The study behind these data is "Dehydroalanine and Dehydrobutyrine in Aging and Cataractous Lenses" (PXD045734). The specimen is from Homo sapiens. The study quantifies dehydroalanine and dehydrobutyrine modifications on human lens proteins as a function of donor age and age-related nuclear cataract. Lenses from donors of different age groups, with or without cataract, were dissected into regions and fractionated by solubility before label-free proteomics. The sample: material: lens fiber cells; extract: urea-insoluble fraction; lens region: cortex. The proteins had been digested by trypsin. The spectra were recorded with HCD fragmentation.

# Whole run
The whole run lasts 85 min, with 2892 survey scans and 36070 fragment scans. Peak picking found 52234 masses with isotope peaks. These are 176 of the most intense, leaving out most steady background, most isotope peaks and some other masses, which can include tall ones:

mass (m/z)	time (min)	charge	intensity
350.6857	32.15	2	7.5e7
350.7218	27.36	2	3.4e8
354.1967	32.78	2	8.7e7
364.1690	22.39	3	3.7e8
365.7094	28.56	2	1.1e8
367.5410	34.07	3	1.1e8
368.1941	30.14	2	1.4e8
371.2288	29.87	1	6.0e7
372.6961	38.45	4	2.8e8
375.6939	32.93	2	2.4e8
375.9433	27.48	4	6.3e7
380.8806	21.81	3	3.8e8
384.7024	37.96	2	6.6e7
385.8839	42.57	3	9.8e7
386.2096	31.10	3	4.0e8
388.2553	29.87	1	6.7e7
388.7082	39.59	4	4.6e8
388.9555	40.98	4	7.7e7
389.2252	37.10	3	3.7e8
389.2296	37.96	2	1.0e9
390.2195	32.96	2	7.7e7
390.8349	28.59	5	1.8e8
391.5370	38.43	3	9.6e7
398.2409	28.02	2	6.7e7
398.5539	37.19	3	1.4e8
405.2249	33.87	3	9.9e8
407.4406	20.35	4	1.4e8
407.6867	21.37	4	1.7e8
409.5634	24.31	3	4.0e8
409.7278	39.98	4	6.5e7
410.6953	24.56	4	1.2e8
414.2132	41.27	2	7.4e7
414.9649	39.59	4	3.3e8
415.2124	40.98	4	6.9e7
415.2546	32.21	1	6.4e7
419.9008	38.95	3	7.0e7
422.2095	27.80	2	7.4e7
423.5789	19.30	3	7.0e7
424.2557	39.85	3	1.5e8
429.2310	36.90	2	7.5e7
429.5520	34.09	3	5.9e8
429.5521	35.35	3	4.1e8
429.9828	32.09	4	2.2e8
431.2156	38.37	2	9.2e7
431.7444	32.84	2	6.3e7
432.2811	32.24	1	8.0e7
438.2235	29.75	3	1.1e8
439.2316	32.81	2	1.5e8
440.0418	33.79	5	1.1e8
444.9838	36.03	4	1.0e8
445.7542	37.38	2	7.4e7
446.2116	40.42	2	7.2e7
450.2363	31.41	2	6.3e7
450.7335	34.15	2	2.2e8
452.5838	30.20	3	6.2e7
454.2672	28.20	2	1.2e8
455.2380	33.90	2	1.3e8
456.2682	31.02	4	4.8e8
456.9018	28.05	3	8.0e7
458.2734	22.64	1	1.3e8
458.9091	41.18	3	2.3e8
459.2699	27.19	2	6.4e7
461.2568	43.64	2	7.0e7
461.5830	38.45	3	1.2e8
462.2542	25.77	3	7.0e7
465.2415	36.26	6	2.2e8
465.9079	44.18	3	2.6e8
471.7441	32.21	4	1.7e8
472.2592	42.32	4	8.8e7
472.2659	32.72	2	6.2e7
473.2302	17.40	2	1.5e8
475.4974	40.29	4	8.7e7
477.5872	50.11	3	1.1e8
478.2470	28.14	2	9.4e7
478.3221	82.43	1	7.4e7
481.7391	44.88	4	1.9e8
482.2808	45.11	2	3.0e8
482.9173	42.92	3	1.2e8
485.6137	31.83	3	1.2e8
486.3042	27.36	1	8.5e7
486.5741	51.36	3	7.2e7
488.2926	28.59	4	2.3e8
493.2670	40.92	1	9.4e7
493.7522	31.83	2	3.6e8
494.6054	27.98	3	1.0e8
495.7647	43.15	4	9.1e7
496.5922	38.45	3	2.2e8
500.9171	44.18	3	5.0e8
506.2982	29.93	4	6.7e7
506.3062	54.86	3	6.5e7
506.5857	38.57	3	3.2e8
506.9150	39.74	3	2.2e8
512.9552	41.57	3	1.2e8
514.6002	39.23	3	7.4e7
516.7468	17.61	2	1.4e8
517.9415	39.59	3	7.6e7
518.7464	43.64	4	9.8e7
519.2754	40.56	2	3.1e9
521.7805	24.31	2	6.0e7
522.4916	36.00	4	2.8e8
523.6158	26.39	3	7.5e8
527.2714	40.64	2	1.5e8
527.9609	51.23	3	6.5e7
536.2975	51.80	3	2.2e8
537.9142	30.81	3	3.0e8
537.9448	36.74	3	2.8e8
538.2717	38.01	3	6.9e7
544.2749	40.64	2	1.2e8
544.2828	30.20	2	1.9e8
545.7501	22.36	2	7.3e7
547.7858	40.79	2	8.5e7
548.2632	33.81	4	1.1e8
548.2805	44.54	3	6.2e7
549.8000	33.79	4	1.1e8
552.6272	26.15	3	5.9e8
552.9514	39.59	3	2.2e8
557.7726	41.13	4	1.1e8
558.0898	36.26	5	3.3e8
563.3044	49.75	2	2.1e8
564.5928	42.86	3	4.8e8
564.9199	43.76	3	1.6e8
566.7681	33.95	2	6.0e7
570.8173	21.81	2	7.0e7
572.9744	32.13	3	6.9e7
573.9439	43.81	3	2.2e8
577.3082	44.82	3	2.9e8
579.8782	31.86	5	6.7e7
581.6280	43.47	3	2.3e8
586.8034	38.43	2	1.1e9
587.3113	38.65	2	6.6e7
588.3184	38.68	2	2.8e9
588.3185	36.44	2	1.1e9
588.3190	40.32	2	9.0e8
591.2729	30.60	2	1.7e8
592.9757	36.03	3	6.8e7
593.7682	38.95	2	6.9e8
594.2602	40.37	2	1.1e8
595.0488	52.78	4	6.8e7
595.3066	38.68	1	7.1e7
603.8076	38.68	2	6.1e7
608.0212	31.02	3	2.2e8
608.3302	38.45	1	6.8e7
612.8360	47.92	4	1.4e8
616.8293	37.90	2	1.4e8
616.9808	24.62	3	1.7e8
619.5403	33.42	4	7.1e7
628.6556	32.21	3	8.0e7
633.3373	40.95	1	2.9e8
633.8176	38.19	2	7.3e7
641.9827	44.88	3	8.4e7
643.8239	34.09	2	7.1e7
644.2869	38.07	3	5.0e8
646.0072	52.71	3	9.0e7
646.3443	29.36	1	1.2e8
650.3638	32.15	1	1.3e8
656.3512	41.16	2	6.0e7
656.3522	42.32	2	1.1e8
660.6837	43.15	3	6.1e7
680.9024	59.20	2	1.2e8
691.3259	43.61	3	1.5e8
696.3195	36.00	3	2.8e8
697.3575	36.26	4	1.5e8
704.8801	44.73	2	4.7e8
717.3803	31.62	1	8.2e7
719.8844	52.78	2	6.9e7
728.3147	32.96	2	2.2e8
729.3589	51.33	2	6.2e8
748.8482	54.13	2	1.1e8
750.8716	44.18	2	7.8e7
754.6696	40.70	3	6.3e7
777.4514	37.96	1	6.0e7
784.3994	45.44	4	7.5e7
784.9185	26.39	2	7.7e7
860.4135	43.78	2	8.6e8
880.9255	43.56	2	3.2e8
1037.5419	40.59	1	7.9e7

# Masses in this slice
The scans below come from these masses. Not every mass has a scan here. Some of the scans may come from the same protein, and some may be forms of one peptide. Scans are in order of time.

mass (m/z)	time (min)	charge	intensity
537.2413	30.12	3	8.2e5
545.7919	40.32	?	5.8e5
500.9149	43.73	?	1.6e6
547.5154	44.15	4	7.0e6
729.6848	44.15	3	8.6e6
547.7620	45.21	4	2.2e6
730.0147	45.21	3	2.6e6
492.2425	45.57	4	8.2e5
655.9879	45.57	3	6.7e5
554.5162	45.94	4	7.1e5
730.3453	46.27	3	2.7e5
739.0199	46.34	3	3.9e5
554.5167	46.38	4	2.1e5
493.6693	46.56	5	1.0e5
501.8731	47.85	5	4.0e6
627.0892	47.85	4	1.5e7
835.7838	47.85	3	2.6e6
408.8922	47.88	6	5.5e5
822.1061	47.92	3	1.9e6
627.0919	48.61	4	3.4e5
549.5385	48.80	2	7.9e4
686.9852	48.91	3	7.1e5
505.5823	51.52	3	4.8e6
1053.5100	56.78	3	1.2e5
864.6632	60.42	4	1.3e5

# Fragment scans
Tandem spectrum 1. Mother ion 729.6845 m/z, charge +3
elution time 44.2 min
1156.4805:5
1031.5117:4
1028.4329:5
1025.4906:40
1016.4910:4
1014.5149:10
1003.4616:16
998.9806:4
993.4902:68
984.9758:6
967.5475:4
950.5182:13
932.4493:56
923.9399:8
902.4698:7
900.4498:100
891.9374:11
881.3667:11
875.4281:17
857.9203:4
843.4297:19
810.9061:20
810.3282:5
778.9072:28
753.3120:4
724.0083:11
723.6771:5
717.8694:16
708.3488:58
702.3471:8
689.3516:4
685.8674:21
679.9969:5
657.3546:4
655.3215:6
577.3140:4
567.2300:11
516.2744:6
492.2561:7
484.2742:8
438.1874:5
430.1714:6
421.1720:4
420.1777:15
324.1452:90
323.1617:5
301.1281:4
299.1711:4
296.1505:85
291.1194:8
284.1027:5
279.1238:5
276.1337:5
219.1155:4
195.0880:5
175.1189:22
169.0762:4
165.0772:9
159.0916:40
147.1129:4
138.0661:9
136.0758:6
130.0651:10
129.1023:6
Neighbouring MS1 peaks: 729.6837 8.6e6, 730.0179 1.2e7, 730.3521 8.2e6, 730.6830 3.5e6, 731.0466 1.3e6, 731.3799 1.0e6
What it could be:
1. HWNEWGAFQPQM[Oxidation]QSLRR (prob. 0.99)
Matched peaks:
ion	m/z
imm W	159.0916
y1	175.1189
internal FQ	276.1337
a2	296.1505
internal WN	301.1281
b2	324.1452
b3-H2O	420.1777
internal WNE	430.1714
b3	438.1874
y8-CH4SO(2+)	484.2742
y8(2+)	516.2744
b4	567.2300
y11-CH4SO(2+)	657.3546
y12-CH4SO(2+)	685.8674
y11(2+)	689.3516
p-CH4SO(3+)	708.3488
y12(2+)	717.8694
p-H2O(3+)	723.6771
p-NH3(3+)	724.0083
b5	753.3120
y13-CH4SO(2+)	778.9072
b6	810.3282
y13(2+)	810.9061
y14-CH4SO(2+)	843.4297
y14(2+)	875.4281
b7	881.3667
y15-CH4SO(2+)	900.4498
y15-NH3(2+)	923.9399
y15(2+)	932.4493
y8-CH4SO	967.5475
y16-CH4SO(2+)	993.4902
y8-NH3	1014.5149
y16-H2O(2+)	1016.4910
y16(2+)	1025.4906
b8	1028.4329

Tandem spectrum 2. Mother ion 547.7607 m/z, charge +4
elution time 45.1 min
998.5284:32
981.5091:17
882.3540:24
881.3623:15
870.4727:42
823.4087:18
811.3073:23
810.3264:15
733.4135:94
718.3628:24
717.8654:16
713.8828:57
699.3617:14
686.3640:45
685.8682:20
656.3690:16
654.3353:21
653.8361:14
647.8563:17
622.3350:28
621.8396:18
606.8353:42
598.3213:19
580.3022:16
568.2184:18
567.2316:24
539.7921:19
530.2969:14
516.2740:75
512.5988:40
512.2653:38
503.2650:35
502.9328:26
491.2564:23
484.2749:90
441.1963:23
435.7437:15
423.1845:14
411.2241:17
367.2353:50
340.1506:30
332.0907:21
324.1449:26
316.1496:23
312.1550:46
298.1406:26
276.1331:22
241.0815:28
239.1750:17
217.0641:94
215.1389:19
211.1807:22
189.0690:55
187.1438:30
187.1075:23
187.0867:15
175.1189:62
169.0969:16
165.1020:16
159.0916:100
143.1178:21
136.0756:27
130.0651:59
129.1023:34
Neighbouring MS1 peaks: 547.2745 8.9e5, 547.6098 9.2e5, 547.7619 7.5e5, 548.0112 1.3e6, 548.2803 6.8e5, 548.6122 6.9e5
Against scan 1, the neutral mass is about 0.98 Da heavier. The peaks in common include that scan's b2, y1, y8(2+) and y12(2+). Shifted by that mass: scan 1's b4 to 568.2184, b6 to 811.3073, b7 to 882.3540.
What it could be:
1. HWN[Deamidated]EWGAFQPQM[Oxidation]QSLRR (prob. 0.70)
2. HWNEWGAFQPQM[Oxidation]QSLRR isolated at M+1 (prob. 0.10)
3. HWN[Deamidated]EWGAFQP[Oxidation]QMQSLRR (prob. 0.10)
Matched peaks under the best match:
ion	m/z
imm W	159.0916
y1	175.1189
b2	324.1449
y8-CH4SO(2+)	484.2749
y8(2+)	516.2740
b4	568.2184
y9(2+)	580.3022
y10-CH4SO(2+)	621.8396
y10(2+)	653.8361
y10(2+) 13C	654.3353
y12-CH4SO(2+)	685.8682
y12(2+)	717.8654
y12(2+) 13C	718.3628
b6	811.3073
b7	882.3540

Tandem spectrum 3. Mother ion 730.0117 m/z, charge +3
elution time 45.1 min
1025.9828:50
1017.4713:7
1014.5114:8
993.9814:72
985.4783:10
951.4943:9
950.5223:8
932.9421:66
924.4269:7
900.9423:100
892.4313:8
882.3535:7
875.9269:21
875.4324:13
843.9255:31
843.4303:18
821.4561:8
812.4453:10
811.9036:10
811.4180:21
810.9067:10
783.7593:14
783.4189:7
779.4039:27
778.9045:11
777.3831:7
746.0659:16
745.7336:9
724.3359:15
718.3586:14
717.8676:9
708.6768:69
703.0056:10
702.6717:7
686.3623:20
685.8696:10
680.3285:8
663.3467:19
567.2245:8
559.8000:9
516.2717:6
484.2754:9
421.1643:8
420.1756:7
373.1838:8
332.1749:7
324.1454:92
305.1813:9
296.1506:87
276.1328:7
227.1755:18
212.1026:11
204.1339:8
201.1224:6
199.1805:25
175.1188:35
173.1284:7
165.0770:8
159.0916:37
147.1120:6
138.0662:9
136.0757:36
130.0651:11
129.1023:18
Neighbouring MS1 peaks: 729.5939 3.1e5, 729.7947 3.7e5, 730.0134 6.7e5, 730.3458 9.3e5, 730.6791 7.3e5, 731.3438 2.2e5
Against scan 1, the neutral mass is about 0.98 Da heavier. Recurring here: that scan's b2, y1, y8(2+), y12(2+), y13(2+) and y14(2+). Shifted by that mass, divided by the ion's charge: scan 1's b7 to 882.3535, y15(2+) to 932.9421, y16(2+) to 1025.9828.
What it could be:
1. HWN[Deamidated]EWGAFQPQM[Oxidation]QSLRR (prob. 0.80)
2. HWN[Deamidated]EWGAFQP[Oxidation]QMQSLRR (prob. 0.10)
The site of the modification is ambiguous.
Matched peaks under the best match:
ion	m/z
imm W	159.0916
y1	175.1188
internal GAF	276.1328
a2	296.1506
b2	324.1454
b3-H2O	421.1643
y8-CH4SO(2+)	484.2754
y8(2+)	516.2717
y12-CH4SO(2+)	685.8696
p-CH4SO(3+)	708.6768
y12(2+)	717.8676
p-NH3(3+)	724.3359
y13-CH4SO(2+)	778.9045
y13(2+)	810.9067
y14-CH4SO(2+)	843.4303
y14-CH4SO(2+) 13C	843.9255
y14(2+)	875.4324
y14(2+) 13C	875.9269
b7	882.3535
y15-CH4SO(2+)	900.9423
y15-NH3(2+)	924.4269
y15(2+)	932.9421
y16-CH4SO(2+)	993.9814
y8-NH3	1014.5114
y16-NH3(2+)	1017.4713
y16(2+)	1025.9828

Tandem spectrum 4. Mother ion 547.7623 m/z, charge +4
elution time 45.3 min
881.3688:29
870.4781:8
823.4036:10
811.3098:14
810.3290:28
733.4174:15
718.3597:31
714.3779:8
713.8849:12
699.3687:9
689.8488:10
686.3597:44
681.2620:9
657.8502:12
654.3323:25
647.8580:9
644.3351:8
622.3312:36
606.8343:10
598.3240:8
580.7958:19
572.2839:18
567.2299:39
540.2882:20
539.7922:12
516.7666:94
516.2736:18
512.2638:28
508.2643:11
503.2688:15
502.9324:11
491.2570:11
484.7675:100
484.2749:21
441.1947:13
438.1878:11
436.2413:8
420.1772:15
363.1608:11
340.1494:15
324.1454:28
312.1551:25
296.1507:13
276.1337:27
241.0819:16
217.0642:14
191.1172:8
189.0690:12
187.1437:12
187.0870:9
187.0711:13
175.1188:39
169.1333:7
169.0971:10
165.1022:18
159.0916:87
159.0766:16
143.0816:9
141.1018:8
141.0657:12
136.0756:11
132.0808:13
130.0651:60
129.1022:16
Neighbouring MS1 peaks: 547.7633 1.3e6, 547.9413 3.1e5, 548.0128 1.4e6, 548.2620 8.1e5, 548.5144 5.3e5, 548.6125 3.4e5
What it could be:
1. HWNEWGAFQPQM[Oxidation]Q[Deamidated]SLRR (prob. 0.40)
2. HWNEWGAFQPQ[Deamidated]M[Oxidation]QSLRR (prob. 0.40)
3. HWNEWGAFQ[Deamidated]PQM[Oxidation]QSLRR (prob. 0.10)
The site of the modification is ambiguous.
Matched peaks under the best match:
ion	m/z
imm W	159.0916
y1	175.1188
internal GAF	276.1337
a2	296.1507
b2	324.1454
b3-H2O	420.1772
b3	438.1878
y8-CH4SO(2+)	484.7675
y8(2+)	516.7666
b4	567.2299
y9-NH3(2+)	572.2839
y9(2+)	580.7958
y10-CH4SO(2+)	622.3312
y10(2+)	654.3323
y11-CH4SO(2+)	657.8502
y12-CH4SO(2+)	686.3597
y11(2+)	689.8488
y12(2+)	718.3597
b6	810.3290
b7	881.3688

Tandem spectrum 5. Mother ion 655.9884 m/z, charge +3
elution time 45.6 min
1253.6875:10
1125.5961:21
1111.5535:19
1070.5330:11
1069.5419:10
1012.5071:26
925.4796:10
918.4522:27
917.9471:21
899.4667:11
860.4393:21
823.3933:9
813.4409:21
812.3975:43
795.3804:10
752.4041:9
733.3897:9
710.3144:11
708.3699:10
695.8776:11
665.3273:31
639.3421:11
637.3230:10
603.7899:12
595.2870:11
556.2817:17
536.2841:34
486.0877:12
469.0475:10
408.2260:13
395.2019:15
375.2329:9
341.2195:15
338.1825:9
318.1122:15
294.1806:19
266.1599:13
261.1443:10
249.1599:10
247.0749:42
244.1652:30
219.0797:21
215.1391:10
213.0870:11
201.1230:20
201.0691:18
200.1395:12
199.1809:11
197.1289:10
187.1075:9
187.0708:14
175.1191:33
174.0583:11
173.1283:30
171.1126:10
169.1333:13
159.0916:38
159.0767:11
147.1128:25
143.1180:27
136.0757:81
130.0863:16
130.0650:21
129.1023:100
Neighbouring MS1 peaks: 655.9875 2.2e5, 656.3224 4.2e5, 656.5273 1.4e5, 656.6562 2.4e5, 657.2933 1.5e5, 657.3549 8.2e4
What it could be:
1. MDAQ[Deamidated]EHKISLFEGANFK (prob. 0.95)
Matched peaks:
ion	m/z
y1-H2O	129.1023
y1-NH3	130.0863
y1	147.1128
a2	219.0797
b2	247.0749
y2	294.1806
b3	318.1122
internal EHK	395.2019
y3	408.2260
y5	536.2841
y6	665.3273
y12(2+)	695.8776
y7	812.3975
y15(2+)	860.4393
y16(2+)	917.9471
y16(2+) 13C	918.4522
y8	925.4796
y9	1012.5071
y10	1125.5961
y11	1253.6875

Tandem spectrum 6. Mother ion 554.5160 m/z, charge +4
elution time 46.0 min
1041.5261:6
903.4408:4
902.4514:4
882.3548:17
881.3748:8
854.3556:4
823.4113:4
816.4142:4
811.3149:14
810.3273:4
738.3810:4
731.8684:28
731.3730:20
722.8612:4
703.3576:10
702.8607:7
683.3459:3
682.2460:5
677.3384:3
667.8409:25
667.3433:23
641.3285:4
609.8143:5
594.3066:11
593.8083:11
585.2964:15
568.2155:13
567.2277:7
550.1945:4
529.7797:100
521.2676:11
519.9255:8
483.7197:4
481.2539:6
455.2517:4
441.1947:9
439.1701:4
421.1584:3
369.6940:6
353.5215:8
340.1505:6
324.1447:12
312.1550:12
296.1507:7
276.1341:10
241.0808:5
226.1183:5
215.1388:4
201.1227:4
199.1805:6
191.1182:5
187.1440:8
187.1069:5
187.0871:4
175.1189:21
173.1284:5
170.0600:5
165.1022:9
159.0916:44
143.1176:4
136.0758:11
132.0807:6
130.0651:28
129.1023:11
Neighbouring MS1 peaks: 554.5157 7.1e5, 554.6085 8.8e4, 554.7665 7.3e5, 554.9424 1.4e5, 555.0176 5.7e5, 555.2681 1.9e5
What it could be:
1. HWNEWGAFQPQM[Oxidation]QS[Formyl]LRR (prob. 0.35)
2. another sequence or form (prob. 0.65)
Matched peaks:
ion	m/z
imm W	159.0916
y1	175.1189
internal GAF	276.1341
a2	296.1507
b2	324.1447
b3-NH3	421.1584
b7(2+)	441.1947
y8-H2O(2+)	521.2676
b4-NH3	550.1945
b4	567.2277
y9-H2O(2+)	585.2964
y9(2+)	594.3066
y10(2+)	667.8409
y11(2+)	703.3576
y12-H2O(2+)	722.8612
y12(2+)	731.8684
b6	810.3273
y6-H2O	816.4142
b7	881.3748
y8-H2O	1041.5261

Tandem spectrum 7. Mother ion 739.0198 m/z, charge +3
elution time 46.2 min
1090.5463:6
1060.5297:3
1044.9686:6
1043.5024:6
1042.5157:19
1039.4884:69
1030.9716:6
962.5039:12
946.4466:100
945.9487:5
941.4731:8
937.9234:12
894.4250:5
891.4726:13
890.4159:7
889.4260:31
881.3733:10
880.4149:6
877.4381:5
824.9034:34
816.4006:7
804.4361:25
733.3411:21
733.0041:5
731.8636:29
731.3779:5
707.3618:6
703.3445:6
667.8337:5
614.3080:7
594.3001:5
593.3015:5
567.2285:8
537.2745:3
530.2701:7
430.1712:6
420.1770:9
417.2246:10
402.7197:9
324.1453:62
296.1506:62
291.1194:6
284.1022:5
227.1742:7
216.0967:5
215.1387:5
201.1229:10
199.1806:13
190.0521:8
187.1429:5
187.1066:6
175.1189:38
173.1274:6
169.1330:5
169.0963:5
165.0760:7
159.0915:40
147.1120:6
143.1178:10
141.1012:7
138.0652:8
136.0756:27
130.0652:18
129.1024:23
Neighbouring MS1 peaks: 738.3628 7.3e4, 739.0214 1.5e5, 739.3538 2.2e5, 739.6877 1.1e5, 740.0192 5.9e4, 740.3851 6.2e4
Compared with scan 1, this peptide measures about 28.01 Da heavier. The peaks in common include scan 1's b2, b4, b7 and y1. Shifted by that mass, divided by the ion's charge: scan 1's y8(2+) to 530.2701, y12(2+) to 731.8636, y13(2+) to 824.9034, y14(2+) to 889.4260, y15(2+) to 946.4466.
What it could be:
1. HWNEWGAFQPQM[Oxidation]QS[Formyl]LRR (prob. 0.70)
2. HWNEWGAFQP[Oxidation]QMQS[Formyl]LRR (prob. 0.10)
3. another sequence or form (prob. 0.20)
The site of the modification is ambiguous.
Matched peaks under the best match:
ion	m/z
imm W	159.0915
y1	175.1189
a2	296.1506
b2	324.1453
b3-H2O	420.1770
internal WNE	430.1712
y8(2+)	530.2701
b4	567.2285
y9(2+)	594.3001
y10(2+)	667.8337
y12(2+)	731.8636
p-H2O(3+)	733.0041
p-NH3(3+)	733.3411
y13(2+)	824.9034
y14-H2O(2+)	880.4149
b7	881.3733
y14(2+)	889.4260
y15(2+)	946.4466
y16-NH3(2+)	1030.9716
y16(2+)	1039.4884
y8-NH3	1042.5157

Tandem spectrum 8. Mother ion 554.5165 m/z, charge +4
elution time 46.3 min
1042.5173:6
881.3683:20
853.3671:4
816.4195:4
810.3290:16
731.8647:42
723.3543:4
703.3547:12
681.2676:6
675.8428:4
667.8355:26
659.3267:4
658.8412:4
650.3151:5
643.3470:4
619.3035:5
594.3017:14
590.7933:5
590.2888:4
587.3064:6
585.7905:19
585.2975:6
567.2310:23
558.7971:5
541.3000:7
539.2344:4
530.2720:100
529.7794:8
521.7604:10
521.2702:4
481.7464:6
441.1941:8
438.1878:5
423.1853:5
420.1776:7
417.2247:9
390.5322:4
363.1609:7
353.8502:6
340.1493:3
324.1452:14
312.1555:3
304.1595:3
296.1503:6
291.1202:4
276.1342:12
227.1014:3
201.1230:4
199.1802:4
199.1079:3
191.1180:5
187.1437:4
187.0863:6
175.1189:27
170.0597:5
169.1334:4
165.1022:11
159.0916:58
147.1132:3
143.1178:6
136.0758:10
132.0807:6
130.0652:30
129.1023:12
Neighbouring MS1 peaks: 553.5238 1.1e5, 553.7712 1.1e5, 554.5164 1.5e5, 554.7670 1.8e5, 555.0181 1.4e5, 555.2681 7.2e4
Compared with scan 1, this peptide measures about 28.01 Da heavier. The peaks in common include scan 1's b2, b3, b4, b6, b7 and y1. Moved by the same mass, divided by the ion's charge: scan 1's y8(2+) to 530.2720, y11(2+) to 703.3547, y12(2+) to 731.8647.
What it could be:
1. HWNEWGAFQPQM[Oxidation]QS[Formyl]LRR (prob. 0.80)
2. another sequence or form (prob. 0.20)
Matched peaks:
ion	m/z
imm W	159.0916
y1	175.1189
internal FQ	276.1342
a2	296.1503
b2	324.1452
y8(3+)	353.8502
b3-H2O	420.1776
b3	438.1878
y7(2+)	481.7464
y8-H2O(2+)	521.2702
y8-NH3(2+)	521.7604
y8(2+)	530.2720
a4	539.2344
b4	567.2310
y9-H2O(2+)	585.2975
y9-NH3(2+)	585.7905
y9(2+)	594.3017
y10-NH3(2+)	659.3267
y10(2+)	667.8355
y11(2+)	703.3547
y12-NH3(2+)	723.3543
y12(2+)	731.8647
b6	810.3290
y6-H2O	816.4195
b7	881.3683
y8-NH3	1042.5173

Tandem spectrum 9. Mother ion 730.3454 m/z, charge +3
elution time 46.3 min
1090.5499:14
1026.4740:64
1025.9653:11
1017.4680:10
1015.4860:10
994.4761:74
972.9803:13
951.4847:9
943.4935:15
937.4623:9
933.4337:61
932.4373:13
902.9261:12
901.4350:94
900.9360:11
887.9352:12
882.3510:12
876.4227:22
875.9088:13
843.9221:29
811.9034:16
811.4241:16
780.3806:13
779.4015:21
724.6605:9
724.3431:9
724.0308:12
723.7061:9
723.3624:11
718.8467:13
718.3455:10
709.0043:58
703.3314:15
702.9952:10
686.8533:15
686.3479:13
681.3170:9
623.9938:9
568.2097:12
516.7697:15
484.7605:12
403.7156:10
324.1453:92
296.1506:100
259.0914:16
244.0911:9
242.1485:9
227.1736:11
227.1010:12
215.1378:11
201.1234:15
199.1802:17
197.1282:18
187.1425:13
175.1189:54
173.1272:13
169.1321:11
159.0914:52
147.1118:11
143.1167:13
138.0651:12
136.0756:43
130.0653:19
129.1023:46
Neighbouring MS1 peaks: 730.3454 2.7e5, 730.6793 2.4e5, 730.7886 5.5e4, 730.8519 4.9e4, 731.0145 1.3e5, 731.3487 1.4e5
What it could be:
1. HWN[Deamidated]EWGAFQPQ[Deamidated]M[Oxidation]QSLRR (prob. 0.35)
2. HWNEWGAFQ[Deamidated]PQ[Deamidated]M[Oxidation]QSLRR (prob. 0.20)
3. HWN[Deamidated]EWGAFQPQM[Oxidation]Q[Deamidated]SLRR (prob. 0.15)
4. HWNEWGAFQ[Deamidated]PQM[Oxidation]Q[Deamidated]SLRR (prob. 0.05)
5. another sequence or form (prob. 0.25)
The site of the modification is ambiguous.
Matched peaks under the best match:
ion	m/z
imm W	159.0914
y1	175.1189
a2	296.1506
b2	324.1453
y6(2+)	403.7156
y8(2+)	516.7697
b4	568.2097
p-CH4SO(3+)	709.0043
y12(2+)	718.3455
y12(2+) 13C	718.8467
p-H2O(3+)	724.3431
p-NH3(3+)	724.6605
y14-CH4SO(2+)	843.9221
y14(2+)	875.9088
b7	882.3510
y15-CH4SO(2+)	901.4350
y15(2+)	933.4337
y16-CH4SO(2+)	994.4761
y8-NH3	1015.4860
y16-H2O(2+)	1017.4680
y16(2+)	1026.4740

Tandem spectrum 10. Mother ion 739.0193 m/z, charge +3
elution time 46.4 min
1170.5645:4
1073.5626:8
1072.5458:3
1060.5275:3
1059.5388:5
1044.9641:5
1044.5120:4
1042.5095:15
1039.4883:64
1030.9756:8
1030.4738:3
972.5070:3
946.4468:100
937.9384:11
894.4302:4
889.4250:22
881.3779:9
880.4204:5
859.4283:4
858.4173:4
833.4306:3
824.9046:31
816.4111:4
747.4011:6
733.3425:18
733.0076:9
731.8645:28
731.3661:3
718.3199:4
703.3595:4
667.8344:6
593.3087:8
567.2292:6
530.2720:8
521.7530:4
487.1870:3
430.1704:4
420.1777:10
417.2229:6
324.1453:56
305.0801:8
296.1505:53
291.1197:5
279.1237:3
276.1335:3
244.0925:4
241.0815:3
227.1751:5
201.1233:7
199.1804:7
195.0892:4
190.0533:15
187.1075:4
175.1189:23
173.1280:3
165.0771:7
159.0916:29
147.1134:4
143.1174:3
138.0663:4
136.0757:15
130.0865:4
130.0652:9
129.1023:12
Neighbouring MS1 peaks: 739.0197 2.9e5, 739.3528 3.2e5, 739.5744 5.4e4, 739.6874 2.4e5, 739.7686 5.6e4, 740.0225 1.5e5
Compared with scan 1, this peptide measures about 28.00 Da heavier. Recurring here: that scan's b2, b4 and y1. Shifted by that mass, divided by the ion's charge: that scan's y8(2+) to 530.2720, y11(2+) to 703.3595, y12(2+) to 731.8645, y13(2+) to 824.9046, y14(2+) to 889.4250.
What it could be:
1. HWNEWGAFQPQM[Oxidation]QS[Formyl]LRR (prob. 0.75)
2. HWNEWGAFQP[Oxidation]QMQS[Formyl]LRR (prob. 0.10)
3. another sequence or form (prob. 0.15)
The site of the modification is ambiguous.
Matched peaks under the best match:
ion	m/z
imm W	159.0916
y1	175.1189
internal NE	244.0925
internal FQ	276.1335
a2	296.1505
b2	324.1453
b3-H2O	420.1777
internal WNE	430.1704
y8-NH3(2+)	521.7530
y8(2+)	530.2720
b4	567.2292
y10(2+)	667.8344
y11(2+)	703.3595
y12(2+)	731.8645
p-H2O(3+)	733.0076
p-NH3(3+)	733.3425
y6-H2O	816.4111
y13(2+)	824.9046
y14-H2O(2+)	880.4204
y14(2+)	889.4250
y15-NH3(2+)	937.9384
y15(2+)	946.4468
y16-H2O(2+)	1030.4738
y16-NH3(2+)	1030.9756
y16(2+)	1039.4883
y8-NH3	1042.5095
y8	1059.5388
y9-NH3	1170.5645

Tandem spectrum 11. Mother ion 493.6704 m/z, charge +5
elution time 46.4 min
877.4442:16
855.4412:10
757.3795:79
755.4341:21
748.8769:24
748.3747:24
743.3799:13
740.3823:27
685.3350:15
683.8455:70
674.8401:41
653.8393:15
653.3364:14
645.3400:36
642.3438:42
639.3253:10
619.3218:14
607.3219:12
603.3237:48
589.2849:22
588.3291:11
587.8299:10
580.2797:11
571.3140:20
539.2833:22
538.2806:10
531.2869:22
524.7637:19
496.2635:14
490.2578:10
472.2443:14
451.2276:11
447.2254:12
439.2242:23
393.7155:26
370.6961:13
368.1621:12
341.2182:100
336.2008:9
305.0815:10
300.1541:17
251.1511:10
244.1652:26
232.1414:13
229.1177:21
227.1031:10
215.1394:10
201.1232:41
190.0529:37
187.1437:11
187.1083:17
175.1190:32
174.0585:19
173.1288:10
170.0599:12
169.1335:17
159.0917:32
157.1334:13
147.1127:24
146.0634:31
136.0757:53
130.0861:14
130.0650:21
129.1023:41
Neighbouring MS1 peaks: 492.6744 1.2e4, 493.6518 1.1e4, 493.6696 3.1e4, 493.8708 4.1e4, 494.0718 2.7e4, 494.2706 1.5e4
What it could be:
1. LRDKQWH[Oxidation]LEGSFPVLATEPPK (prob. 0.20)
2. LRDKQW[Oxidation]HLEGSFPVLATEPPK (prob. 0.15)
3. another sequence or form (prob. 0.65)
The site of the modification is ambiguous.
Matched peaks under the best match:
ion	m/z
y1-H2O	129.1023
y1-NH3	130.0861
y1	147.1127
imm W	159.0917
y2	244.1652
internal LEG	300.1541
y3	341.2182
p-NH3(5+)	490.2578
y5	571.3140
y6	642.3438
b11-H2O(2+)	674.8401
b11(2+)	683.8455
b12-H2O(2+)	748.3747
b12-H2O(2+) 13C	748.8769
y7	755.4341
b12(2+)	757.3795
b14(2+)	855.4412

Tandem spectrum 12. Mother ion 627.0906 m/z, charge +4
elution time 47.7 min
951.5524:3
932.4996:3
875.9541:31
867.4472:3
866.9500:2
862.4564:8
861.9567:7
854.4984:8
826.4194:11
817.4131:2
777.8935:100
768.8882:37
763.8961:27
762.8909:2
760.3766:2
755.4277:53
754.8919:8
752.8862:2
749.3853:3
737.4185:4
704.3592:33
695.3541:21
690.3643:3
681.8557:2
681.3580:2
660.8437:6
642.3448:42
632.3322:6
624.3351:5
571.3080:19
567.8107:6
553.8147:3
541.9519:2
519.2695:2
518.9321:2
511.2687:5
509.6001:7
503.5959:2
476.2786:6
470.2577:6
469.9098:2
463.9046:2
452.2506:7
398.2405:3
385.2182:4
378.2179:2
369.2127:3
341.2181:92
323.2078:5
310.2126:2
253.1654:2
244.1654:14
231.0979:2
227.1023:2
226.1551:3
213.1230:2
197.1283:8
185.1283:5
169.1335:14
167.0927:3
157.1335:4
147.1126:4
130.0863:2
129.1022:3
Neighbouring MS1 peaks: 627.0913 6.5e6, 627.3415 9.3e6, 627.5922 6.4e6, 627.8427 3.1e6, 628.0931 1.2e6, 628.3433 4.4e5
What it could be:
1. LRDK[Carbamidomethyl]QWHLEGSFPVLATEPPK (prob. 0.55)
2. LRDKQWH[Carbamidomethyl]LEGSFPVLATEPPK (prob. 0.15)
3. another sequence or form (prob. 0.30)
The site of the modification is ambiguous.
Matched peaks under the best match:
ion	m/z
y1-H2O	129.1022
y1-NH3	130.0863
y1	147.1126
internal LA-CO	157.1335
internal PV-CO	169.1335
internal LA	185.1283
internal PV	197.1283
y2-H2O	226.1551
internal EP	227.1023
internal TE	231.0979
y2	244.1654
b2-NH3	253.1654
internal PVL	310.2126
y3-H2O	323.2078
y3	341.2181
y7-H2O(2+)	369.2127
y7(2+)	378.2179
b3	385.2182
y4-H2O	452.2506
b11(3+)	469.9098
y4	470.2577
y9(2+)	476.2786
b7(2+)	511.2687
b12(3+)	518.9321
b12(3+) 13C	519.2695
b8(2+)	567.8107
y5	571.3080
y6-H2O	624.3351
b9(2+)	632.3322
y6	642.3448
b10(2+)	660.8437
b11-H2O(2+)	695.3541
b11(2+)	704.3592
y7-H2O	737.4185
y7	755.4277
b12-H2O(2+)	768.8882
b12(2+)	777.8935
b13-H2O(2+)	817.4131
b13(2+)	826.4194
y8	854.4984
b14-H2O(2+)	866.9500
b6-NH3	867.4472
b14(2+)	875.9541
b15(2+)	932.4996
y9	951.5524

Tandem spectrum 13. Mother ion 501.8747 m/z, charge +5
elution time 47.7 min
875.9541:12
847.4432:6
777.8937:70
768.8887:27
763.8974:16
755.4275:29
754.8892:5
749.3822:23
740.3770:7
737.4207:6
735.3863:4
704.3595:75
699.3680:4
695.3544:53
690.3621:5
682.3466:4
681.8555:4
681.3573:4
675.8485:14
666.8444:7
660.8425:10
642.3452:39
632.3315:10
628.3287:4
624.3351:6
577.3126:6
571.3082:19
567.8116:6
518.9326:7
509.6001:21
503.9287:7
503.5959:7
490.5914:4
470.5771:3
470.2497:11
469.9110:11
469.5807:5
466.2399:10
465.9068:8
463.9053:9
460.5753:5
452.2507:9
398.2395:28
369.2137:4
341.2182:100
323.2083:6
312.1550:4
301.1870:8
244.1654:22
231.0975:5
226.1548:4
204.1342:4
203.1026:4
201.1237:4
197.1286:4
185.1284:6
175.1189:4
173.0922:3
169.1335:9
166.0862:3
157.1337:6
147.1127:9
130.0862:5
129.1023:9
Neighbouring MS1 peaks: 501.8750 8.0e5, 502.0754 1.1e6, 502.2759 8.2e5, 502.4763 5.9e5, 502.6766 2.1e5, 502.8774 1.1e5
What it could be:
1. LRDKQWH[Carbamidomethyl]LEGSFPVLATEPPK (prob. 0.30)
2. LRDK[Carbamidomethyl]QWHLEGSFPVLATEPPK (prob. 0.25)
3. [Carbamidomethyl]-LRDKQWHLEGSFPVLATEPPK (prob. 0.10)
4. LRD[Carbamidomethyl]KQWHLEGSFPVLATEPPK (prob. 0.05)
5. another sequence or form (prob. 0.30)
The site of the modification is ambiguous.
Matched peaks under the best match:
ion	m/z
y1-H2O	129.1023
y1-NH3	130.0862
y1	147.1127
internal LA-CO	157.1337
internal PV-CO	169.1335
internal AT	173.0922
internal LA	185.1284
internal PV	197.1286
internal TE-CO	203.1026
y2-H2O	226.1548
internal TE	231.0975
y2	244.1654
y3-H2O	323.2083
y3	341.2182
y7-H2O(2+)	369.2137
y4-H2O	452.2507
b11(3+)	469.9110
b11(3+) 13C	470.2497
b12(3+)	518.9326
b8(2+)	567.8116
y5	571.3082
b9(2+)	632.3315
y6	642.3452
b10(2+)	660.8425
b11-H2O(2+)	695.3544
b11(2+)	704.3595
y7-H2O	737.4207
y7	755.4275
b12-H2O(2+)	768.8887
b12(2+)	777.8937
b14(2+)	875.9541

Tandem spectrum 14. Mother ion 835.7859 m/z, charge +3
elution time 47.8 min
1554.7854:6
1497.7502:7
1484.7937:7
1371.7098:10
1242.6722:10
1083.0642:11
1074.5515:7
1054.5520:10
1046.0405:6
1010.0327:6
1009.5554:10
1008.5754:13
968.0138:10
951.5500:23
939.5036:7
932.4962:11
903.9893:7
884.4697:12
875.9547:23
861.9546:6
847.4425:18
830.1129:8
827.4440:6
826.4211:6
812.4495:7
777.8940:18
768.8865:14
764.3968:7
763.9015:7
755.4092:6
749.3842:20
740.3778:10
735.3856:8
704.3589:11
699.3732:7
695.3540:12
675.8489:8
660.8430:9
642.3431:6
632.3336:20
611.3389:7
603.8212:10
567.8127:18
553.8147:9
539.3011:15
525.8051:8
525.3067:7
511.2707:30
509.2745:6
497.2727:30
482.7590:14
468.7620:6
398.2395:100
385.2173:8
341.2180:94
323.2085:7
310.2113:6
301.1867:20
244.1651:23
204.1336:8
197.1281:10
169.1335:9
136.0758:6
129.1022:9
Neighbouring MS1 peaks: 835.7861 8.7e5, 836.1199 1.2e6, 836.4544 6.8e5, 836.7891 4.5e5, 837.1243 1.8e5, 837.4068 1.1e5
What it could be: none found

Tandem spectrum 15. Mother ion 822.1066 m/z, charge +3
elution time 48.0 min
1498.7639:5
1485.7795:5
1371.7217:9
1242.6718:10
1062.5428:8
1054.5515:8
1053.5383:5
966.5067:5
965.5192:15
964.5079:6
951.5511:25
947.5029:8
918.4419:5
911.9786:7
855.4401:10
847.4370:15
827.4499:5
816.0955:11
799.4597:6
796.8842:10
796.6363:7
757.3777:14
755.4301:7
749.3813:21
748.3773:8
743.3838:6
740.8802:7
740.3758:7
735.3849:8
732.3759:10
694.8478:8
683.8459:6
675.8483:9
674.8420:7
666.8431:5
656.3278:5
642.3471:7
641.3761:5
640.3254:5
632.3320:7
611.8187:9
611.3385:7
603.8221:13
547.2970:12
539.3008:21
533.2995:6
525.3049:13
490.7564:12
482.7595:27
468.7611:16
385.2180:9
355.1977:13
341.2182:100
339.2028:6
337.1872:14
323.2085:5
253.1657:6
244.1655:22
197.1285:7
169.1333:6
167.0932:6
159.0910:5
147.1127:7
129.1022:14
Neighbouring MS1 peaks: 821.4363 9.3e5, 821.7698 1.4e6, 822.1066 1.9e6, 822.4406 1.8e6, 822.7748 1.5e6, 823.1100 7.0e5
What it could be: unknown

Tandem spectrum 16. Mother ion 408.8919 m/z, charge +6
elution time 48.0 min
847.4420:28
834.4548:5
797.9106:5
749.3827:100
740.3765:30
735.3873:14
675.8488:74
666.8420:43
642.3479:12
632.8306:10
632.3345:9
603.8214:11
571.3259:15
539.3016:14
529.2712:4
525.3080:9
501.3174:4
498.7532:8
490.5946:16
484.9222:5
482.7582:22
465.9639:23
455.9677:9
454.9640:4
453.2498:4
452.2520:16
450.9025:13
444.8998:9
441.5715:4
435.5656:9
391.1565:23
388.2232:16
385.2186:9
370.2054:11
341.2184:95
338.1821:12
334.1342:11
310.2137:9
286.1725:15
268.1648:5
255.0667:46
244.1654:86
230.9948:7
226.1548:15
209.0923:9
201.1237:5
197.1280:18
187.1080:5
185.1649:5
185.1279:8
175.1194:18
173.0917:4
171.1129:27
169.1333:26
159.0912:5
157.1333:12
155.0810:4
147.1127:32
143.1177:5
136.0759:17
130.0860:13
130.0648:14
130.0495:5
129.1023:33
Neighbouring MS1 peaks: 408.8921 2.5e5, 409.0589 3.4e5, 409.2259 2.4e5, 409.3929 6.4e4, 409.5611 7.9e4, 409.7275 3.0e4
What it could be:
1. LRDKQWHLEGSFPVLATEPPK (prob. 0.99)
Matched peaks:
ion	m/z
y1-H2O	129.1023
y1-NH3	130.0860
y1	147.1127
internal AT-H2O	155.0810
internal LA-CO	157.1333
imm W	159.0912
internal PV-CO	169.1333
y3(2+)	171.1129
internal AT	173.0917
internal LA	185.1279
internal PV	197.1280
y2-H2O	226.1548
y2	244.1654
internal PVL	310.2137
y3	341.2184
b3	385.2186
b11(3+)	450.9025
y4-H2O	452.2520
b7(2+)	482.7582
b8(2+)	539.3016
b9(2+)	603.8214
b10(2+)	632.3345
b10(2+) 13C	632.8306
y6	642.3479
b11-H2O(2+)	666.8420
b11(2+)	675.8488
b12-H2O(2+)	740.3765
b12(2+)	749.3827
b13(2+)	797.9106
b14(2+)	847.4420

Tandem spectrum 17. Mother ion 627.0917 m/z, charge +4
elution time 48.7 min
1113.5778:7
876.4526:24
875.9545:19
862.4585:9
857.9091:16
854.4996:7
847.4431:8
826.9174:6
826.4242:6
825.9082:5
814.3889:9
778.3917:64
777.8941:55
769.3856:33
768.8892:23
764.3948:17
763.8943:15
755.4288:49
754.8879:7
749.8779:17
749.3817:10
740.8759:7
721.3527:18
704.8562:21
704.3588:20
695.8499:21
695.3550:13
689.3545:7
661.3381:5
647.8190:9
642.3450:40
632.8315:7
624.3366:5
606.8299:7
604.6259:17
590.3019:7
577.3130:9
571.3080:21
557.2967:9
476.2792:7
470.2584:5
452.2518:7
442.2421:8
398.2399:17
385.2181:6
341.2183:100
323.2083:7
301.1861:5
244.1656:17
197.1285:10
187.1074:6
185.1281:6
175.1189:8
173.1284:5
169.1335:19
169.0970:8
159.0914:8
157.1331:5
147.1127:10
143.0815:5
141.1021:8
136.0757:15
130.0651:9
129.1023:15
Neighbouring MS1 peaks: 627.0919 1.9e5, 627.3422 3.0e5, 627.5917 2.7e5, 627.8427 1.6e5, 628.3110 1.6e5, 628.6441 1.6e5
What it could be:
1. LRDKQWH[Carbamidomethyl]LEGSFPVLATEPPK (prob. 0.30)
2. LRDK[Carbamidomethyl]QWHLEGSFPVLATEPPK (prob. 0.20)
3. [Carbamidomethyl]-LRDKQWHLEGSFPVLATEPPK (prob. 0.10)
4. LRDKQWHLE[Carbamidomethyl]GSFPVLATEPPK (prob. 0.05)
5. another sequence or form (prob. 0.35)
The site of the modification is ambiguous.
Matched peaks under the best match:
ion	m/z
y1-H2O	129.1023
y1	147.1127
internal LA-CO	157.1331
imm W	159.0914
internal PV-CO	169.1335
internal LA	185.1281
internal PV	197.1285
y2	244.1656
y3-H2O	323.2083
y3	341.2183
b3	385.2181
y4-H2O	452.2518
y4	470.2584
y9(2+)	476.2792
y5	571.3080
y6	642.3450
b11-H2O(2+)	695.3550
b11-NH3(2+)	695.8499
b11(2+)	704.3588
b11(2+) 13C	704.8562
y7	755.4288
b12-H2O(2+)	768.8892
b12-NH3(2+)	769.3856
b12(2+)	777.8941
b12(2+) 13C	778.3917
b13(2+)	826.4242
y8	854.4996
b14(2+)	875.9545
b14(2+) 13C	876.4526

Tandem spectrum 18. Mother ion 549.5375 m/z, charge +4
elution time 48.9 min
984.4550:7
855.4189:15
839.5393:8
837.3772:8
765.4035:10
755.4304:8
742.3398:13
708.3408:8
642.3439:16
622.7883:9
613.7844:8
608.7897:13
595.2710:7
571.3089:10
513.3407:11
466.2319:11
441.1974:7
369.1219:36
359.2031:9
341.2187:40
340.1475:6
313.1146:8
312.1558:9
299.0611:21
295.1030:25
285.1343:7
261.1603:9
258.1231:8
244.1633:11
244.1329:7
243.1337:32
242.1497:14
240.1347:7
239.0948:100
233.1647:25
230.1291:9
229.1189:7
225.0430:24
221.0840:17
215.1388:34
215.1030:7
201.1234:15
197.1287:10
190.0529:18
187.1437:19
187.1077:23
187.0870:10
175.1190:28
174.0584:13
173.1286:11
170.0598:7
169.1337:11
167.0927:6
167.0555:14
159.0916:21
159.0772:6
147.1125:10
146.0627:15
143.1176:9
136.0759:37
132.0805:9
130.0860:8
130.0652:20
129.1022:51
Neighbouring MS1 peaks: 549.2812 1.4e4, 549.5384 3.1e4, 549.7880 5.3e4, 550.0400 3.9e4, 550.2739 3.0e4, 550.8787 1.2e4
What it could be:
1. DKQWH[Oxidation]LEGSFPVLATEPPK (prob. 0.20)
2. DKQW[Oxidation]HLEGSFPVLATEPPK (prob. 0.15)
3. another sequence or form (prob. 0.65)
The site of the modification is ambiguous.
Matched peaks under the best match:
ion	m/z
y1-H2O	129.1022
y1-NH3	130.0860
y1	147.1125
imm W	159.0916
b2	244.1329
y2	244.1633
y3	341.2187
y5	571.3089
b10-H2O(2+)	613.7844
b10(2+)	622.7883
y6	642.3439
y7	755.4304

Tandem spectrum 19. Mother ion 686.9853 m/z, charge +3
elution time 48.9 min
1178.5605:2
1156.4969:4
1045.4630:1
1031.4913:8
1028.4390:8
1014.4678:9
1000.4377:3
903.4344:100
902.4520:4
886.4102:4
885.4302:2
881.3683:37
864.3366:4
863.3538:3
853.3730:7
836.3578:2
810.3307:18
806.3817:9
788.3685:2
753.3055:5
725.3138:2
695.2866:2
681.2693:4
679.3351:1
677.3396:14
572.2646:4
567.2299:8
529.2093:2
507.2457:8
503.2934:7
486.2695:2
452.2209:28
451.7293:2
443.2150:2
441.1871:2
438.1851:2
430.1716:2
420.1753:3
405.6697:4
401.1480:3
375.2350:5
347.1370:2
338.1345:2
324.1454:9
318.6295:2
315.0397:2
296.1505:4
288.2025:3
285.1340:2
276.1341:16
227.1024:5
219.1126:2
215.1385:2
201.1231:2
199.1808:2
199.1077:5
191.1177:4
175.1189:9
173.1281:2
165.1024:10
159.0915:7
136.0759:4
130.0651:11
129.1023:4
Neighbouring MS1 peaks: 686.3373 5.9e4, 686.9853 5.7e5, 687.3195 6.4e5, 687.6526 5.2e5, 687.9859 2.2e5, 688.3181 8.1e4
What it could be: no peptide assigned

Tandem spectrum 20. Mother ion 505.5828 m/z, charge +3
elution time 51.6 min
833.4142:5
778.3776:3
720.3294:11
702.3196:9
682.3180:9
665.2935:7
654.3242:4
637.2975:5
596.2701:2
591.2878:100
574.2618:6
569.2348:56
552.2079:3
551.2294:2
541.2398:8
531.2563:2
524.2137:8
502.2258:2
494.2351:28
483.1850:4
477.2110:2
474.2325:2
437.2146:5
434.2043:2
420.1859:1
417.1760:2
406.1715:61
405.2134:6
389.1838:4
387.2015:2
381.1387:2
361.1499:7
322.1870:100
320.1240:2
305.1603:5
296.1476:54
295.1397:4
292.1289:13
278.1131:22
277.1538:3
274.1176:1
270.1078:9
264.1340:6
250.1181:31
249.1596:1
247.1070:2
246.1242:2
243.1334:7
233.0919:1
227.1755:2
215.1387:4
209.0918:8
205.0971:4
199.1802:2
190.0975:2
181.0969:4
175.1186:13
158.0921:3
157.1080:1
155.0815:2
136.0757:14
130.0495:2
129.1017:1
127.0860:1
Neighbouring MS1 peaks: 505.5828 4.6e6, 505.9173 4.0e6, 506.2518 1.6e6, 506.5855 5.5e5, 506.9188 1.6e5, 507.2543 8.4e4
What it could be:
1. [Carbamidomethyl]-GYQYLLEPGDFR (prob. 0.75)
2. another sequence or form (prob. 0.25)
Matched peaks:
ion	m/z
internal PG-CO	127.0860
imm Y	136.0757
internal PG	155.0815
y1-H2O	157.1080
y1-NH3	158.0921
y1	175.1186
internal LL-CO	199.1802
internal LE-CO	215.1387
internal LL	227.1755
internal LE	243.1334
internal YL-CO	249.1596
a2	250.1181
internal YQ-CO	264.1340
internal PGD	270.1078
internal YL	277.1538
b2	278.1131
internal YQ	292.1289
y5(2+)	296.1476
y2-NH3	305.1603
internal GDF	320.1240
y2	322.1870
internal QYL	405.2134
b3	406.1715
internal PGDF	417.1760
y3-NH3	420.1859
y3	437.2146
y4-NH3	477.2110
y4	494.2351
a4	541.2398
b4-H2O	551.2294
b4-NH3	552.2079
b4	569.2348
y5-NH3	574.2618
y5	591.2878
a5	654.3242
b5-NH3	665.2935
b5	682.3180
y6-H2O	702.3196
y6	720.3294
b6-NH3	778.3776
y7	833.4142

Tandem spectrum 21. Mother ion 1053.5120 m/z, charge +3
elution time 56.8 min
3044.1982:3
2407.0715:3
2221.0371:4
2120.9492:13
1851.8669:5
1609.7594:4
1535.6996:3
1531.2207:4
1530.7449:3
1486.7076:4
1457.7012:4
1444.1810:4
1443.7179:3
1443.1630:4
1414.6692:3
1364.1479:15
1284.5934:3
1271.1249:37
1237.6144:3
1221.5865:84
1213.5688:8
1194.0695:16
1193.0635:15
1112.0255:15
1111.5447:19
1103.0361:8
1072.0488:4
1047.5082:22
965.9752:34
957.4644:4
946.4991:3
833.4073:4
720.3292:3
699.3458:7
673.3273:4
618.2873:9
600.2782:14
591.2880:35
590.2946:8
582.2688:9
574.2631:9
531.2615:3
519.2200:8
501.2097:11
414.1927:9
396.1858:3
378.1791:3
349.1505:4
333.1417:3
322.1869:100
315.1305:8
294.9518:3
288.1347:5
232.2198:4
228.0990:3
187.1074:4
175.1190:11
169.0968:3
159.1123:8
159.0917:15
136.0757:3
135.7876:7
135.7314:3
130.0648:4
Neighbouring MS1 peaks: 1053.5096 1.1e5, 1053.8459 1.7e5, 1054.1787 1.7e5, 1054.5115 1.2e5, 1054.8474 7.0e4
What it could be:
1. VSSGTWVGYQYPGYRGYQYLLEPGDFR (prob. 0.99)
Matched peaks:
ion	m/z
imm Y	136.0757
imm W	159.0917
a2	159.1123
b2-H2O	169.0968
y1	175.1190
b2	187.1074
internal TW	288.1347
y2	322.1869
internal SSGT	333.1417
internal GYQ	349.1505
b5-H2O	414.1927
y5-NH3	574.2631
a6	590.2946
y5	591.2880
b6-H2O	600.2782
b6	618.2873
b7-H2O	699.3458
y6	720.3292
y7	833.4073
y8	946.4991
y16-NH3(2+)	957.4644
y16(2+)	965.9752
y17(2+)	1047.5082
y18-NH3(2+)	1103.0361
y18(2+)	1111.5447
y19(2+)	1193.0635
y20(2+)	1221.5865
y10	1237.6144
y21(2+)	1271.1249
b22(2+)	1284.5934
y22(2+)	1364.1479
y23(2+)	1414.6692
y12	1457.7012
y25(2+)	1486.7076

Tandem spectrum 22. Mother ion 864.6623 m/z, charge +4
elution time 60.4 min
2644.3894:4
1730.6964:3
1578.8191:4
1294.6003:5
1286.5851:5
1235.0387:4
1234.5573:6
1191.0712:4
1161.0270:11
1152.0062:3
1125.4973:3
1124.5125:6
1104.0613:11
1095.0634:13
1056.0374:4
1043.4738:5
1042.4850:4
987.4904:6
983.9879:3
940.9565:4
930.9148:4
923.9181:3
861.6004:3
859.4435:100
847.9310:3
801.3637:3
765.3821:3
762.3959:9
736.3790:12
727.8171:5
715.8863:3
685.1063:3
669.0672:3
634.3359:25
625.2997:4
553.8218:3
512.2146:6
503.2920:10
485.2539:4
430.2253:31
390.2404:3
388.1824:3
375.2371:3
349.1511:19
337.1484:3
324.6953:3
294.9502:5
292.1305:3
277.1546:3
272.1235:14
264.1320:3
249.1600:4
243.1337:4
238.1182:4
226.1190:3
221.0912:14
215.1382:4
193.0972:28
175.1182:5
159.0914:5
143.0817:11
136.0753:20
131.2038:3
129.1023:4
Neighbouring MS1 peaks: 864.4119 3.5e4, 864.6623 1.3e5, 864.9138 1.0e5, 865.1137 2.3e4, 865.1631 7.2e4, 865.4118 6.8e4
What it could be:
1. GYQYLLEPGDFRHWN[Deamidated]EWGAFQPQMQSLR isolated at M+1 (prob. 0.90)
Matched peaks:
ion	m/z
imm Y	136.0753
imm W	159.0914
y1	175.1182
a2	193.0972
internal LE-CO	215.1382
b2	221.0912
internal QP	226.1190
internal LE	243.1337
internal YL-CO	249.1600
internal YQ-CO	264.1320
internal YL	277.1546
internal YQ	292.1305
b3	349.1511
y3	375.2371
internal YLL	390.2404
y7(2+)	430.2253
y8-H2O(2+)	485.2539
y4	503.2920
b4	512.2146
b5	625.2997
y5	634.3359
y6	762.3959
y7	859.4435
b15-NH3(2+)	930.9148
y8	987.4904
b18(2+)	1125.4973
b19-H2O(2+)	1152.0062
b19(2+)	1161.0270
b20(2+)	1234.5573
y21(2+)	1294.6003

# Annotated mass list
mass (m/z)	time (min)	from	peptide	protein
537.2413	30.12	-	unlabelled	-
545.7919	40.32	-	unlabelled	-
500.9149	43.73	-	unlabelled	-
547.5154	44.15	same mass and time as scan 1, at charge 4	HWNEWGAFQPQM[Oxidation]QSLRR	CRYBB1
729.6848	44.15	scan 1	HWNEWGAFQPQM[Oxidation]QSLRR	CRYBB1
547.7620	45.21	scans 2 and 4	HWN[Deamidated]EWGAFQPQM[Oxidation]QSLRR (modification uncertain)	CRYBB1
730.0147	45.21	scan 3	HWN[Deamidated]EWGAFQPQM[Oxidation]QSLRR (site uncertain)	CRYBB1
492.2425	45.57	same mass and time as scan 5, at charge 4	MDAQ[Deamidated]EHKISLFEGANFK	CRYBB1
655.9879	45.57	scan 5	MDAQ[Deamidated]EHKISLFEGANFK	CRYBB1
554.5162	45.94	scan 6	HWNEWGAFQPQM[Oxidation]QS[Formyl]LRR (only a guess)	CRYBB1, if the peptide is right
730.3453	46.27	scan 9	HWN[Deamidated]EWGAFQPQ[Deamidated]M[Oxidation]QSLRR (only a guess)	CRYBB1, if the peptide is right
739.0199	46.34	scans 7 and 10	HWNEWGAFQPQM[Oxidation]QS[Formyl]LRR (uncertain)	CRYBB1, if the peptide is right
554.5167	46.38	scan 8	HWNEWGAFQPQM[Oxidation]QS[Formyl]LRR (uncertain)	CRYBB1, if the peptide is right
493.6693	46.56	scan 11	LRDKQWH[Oxidation]LEGSFPVLATEPPK (only a guess)	CRYBB1, if the peptide is right
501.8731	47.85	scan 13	LRDKQWH[Carbamidomethyl]LEGSFPVLATEPPK (only a guess)	CRYBB1, if the peptide is right
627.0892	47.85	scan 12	LRDK[Carbamidomethyl]QWHLEGSFPVLATEPPK (uncertain)	CRYBB1, if the peptide is right
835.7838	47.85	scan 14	unlabelled	-
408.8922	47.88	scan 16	LRDKQWHLEGSFPVLATEPPK	CRYBB1
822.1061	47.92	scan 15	unlabelled	-
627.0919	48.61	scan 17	LRDKQWH[Carbamidomethyl]LEGSFPVLATEPPK (only a guess)	CRYBB1, if the peptide is right
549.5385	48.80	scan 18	DKQWH[Oxidation]LEGSFPVLATEPPK (only a guess)	CRYBB1, if the peptide is right
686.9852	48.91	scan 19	unlabelled	-
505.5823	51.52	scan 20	[Carbamidomethyl]-GYQYLLEPGDFR (uncertain)	CRYBB1, if the peptide is right
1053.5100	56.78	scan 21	VSSGTWVGYQYPGYRGYQYLLEPGDFR	CRYBB1
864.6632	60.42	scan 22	GYQYLLEPGDFRHWN[Deamidated]EWGAFQPQMQSLR isolated at M+1	CRYBB1

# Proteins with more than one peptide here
- Scans 1, 2, 3, 4, 5, 16, 21 and 22: 5 peptides of Beta-crystallin B1 (CRYBB1, P53674). These scans cover residues 144-160 and 188-252 of its 252 residues. Scans 6, 7, 8, 9, 10, 11, 12, 13, 17, 18 and 20 may belong here too.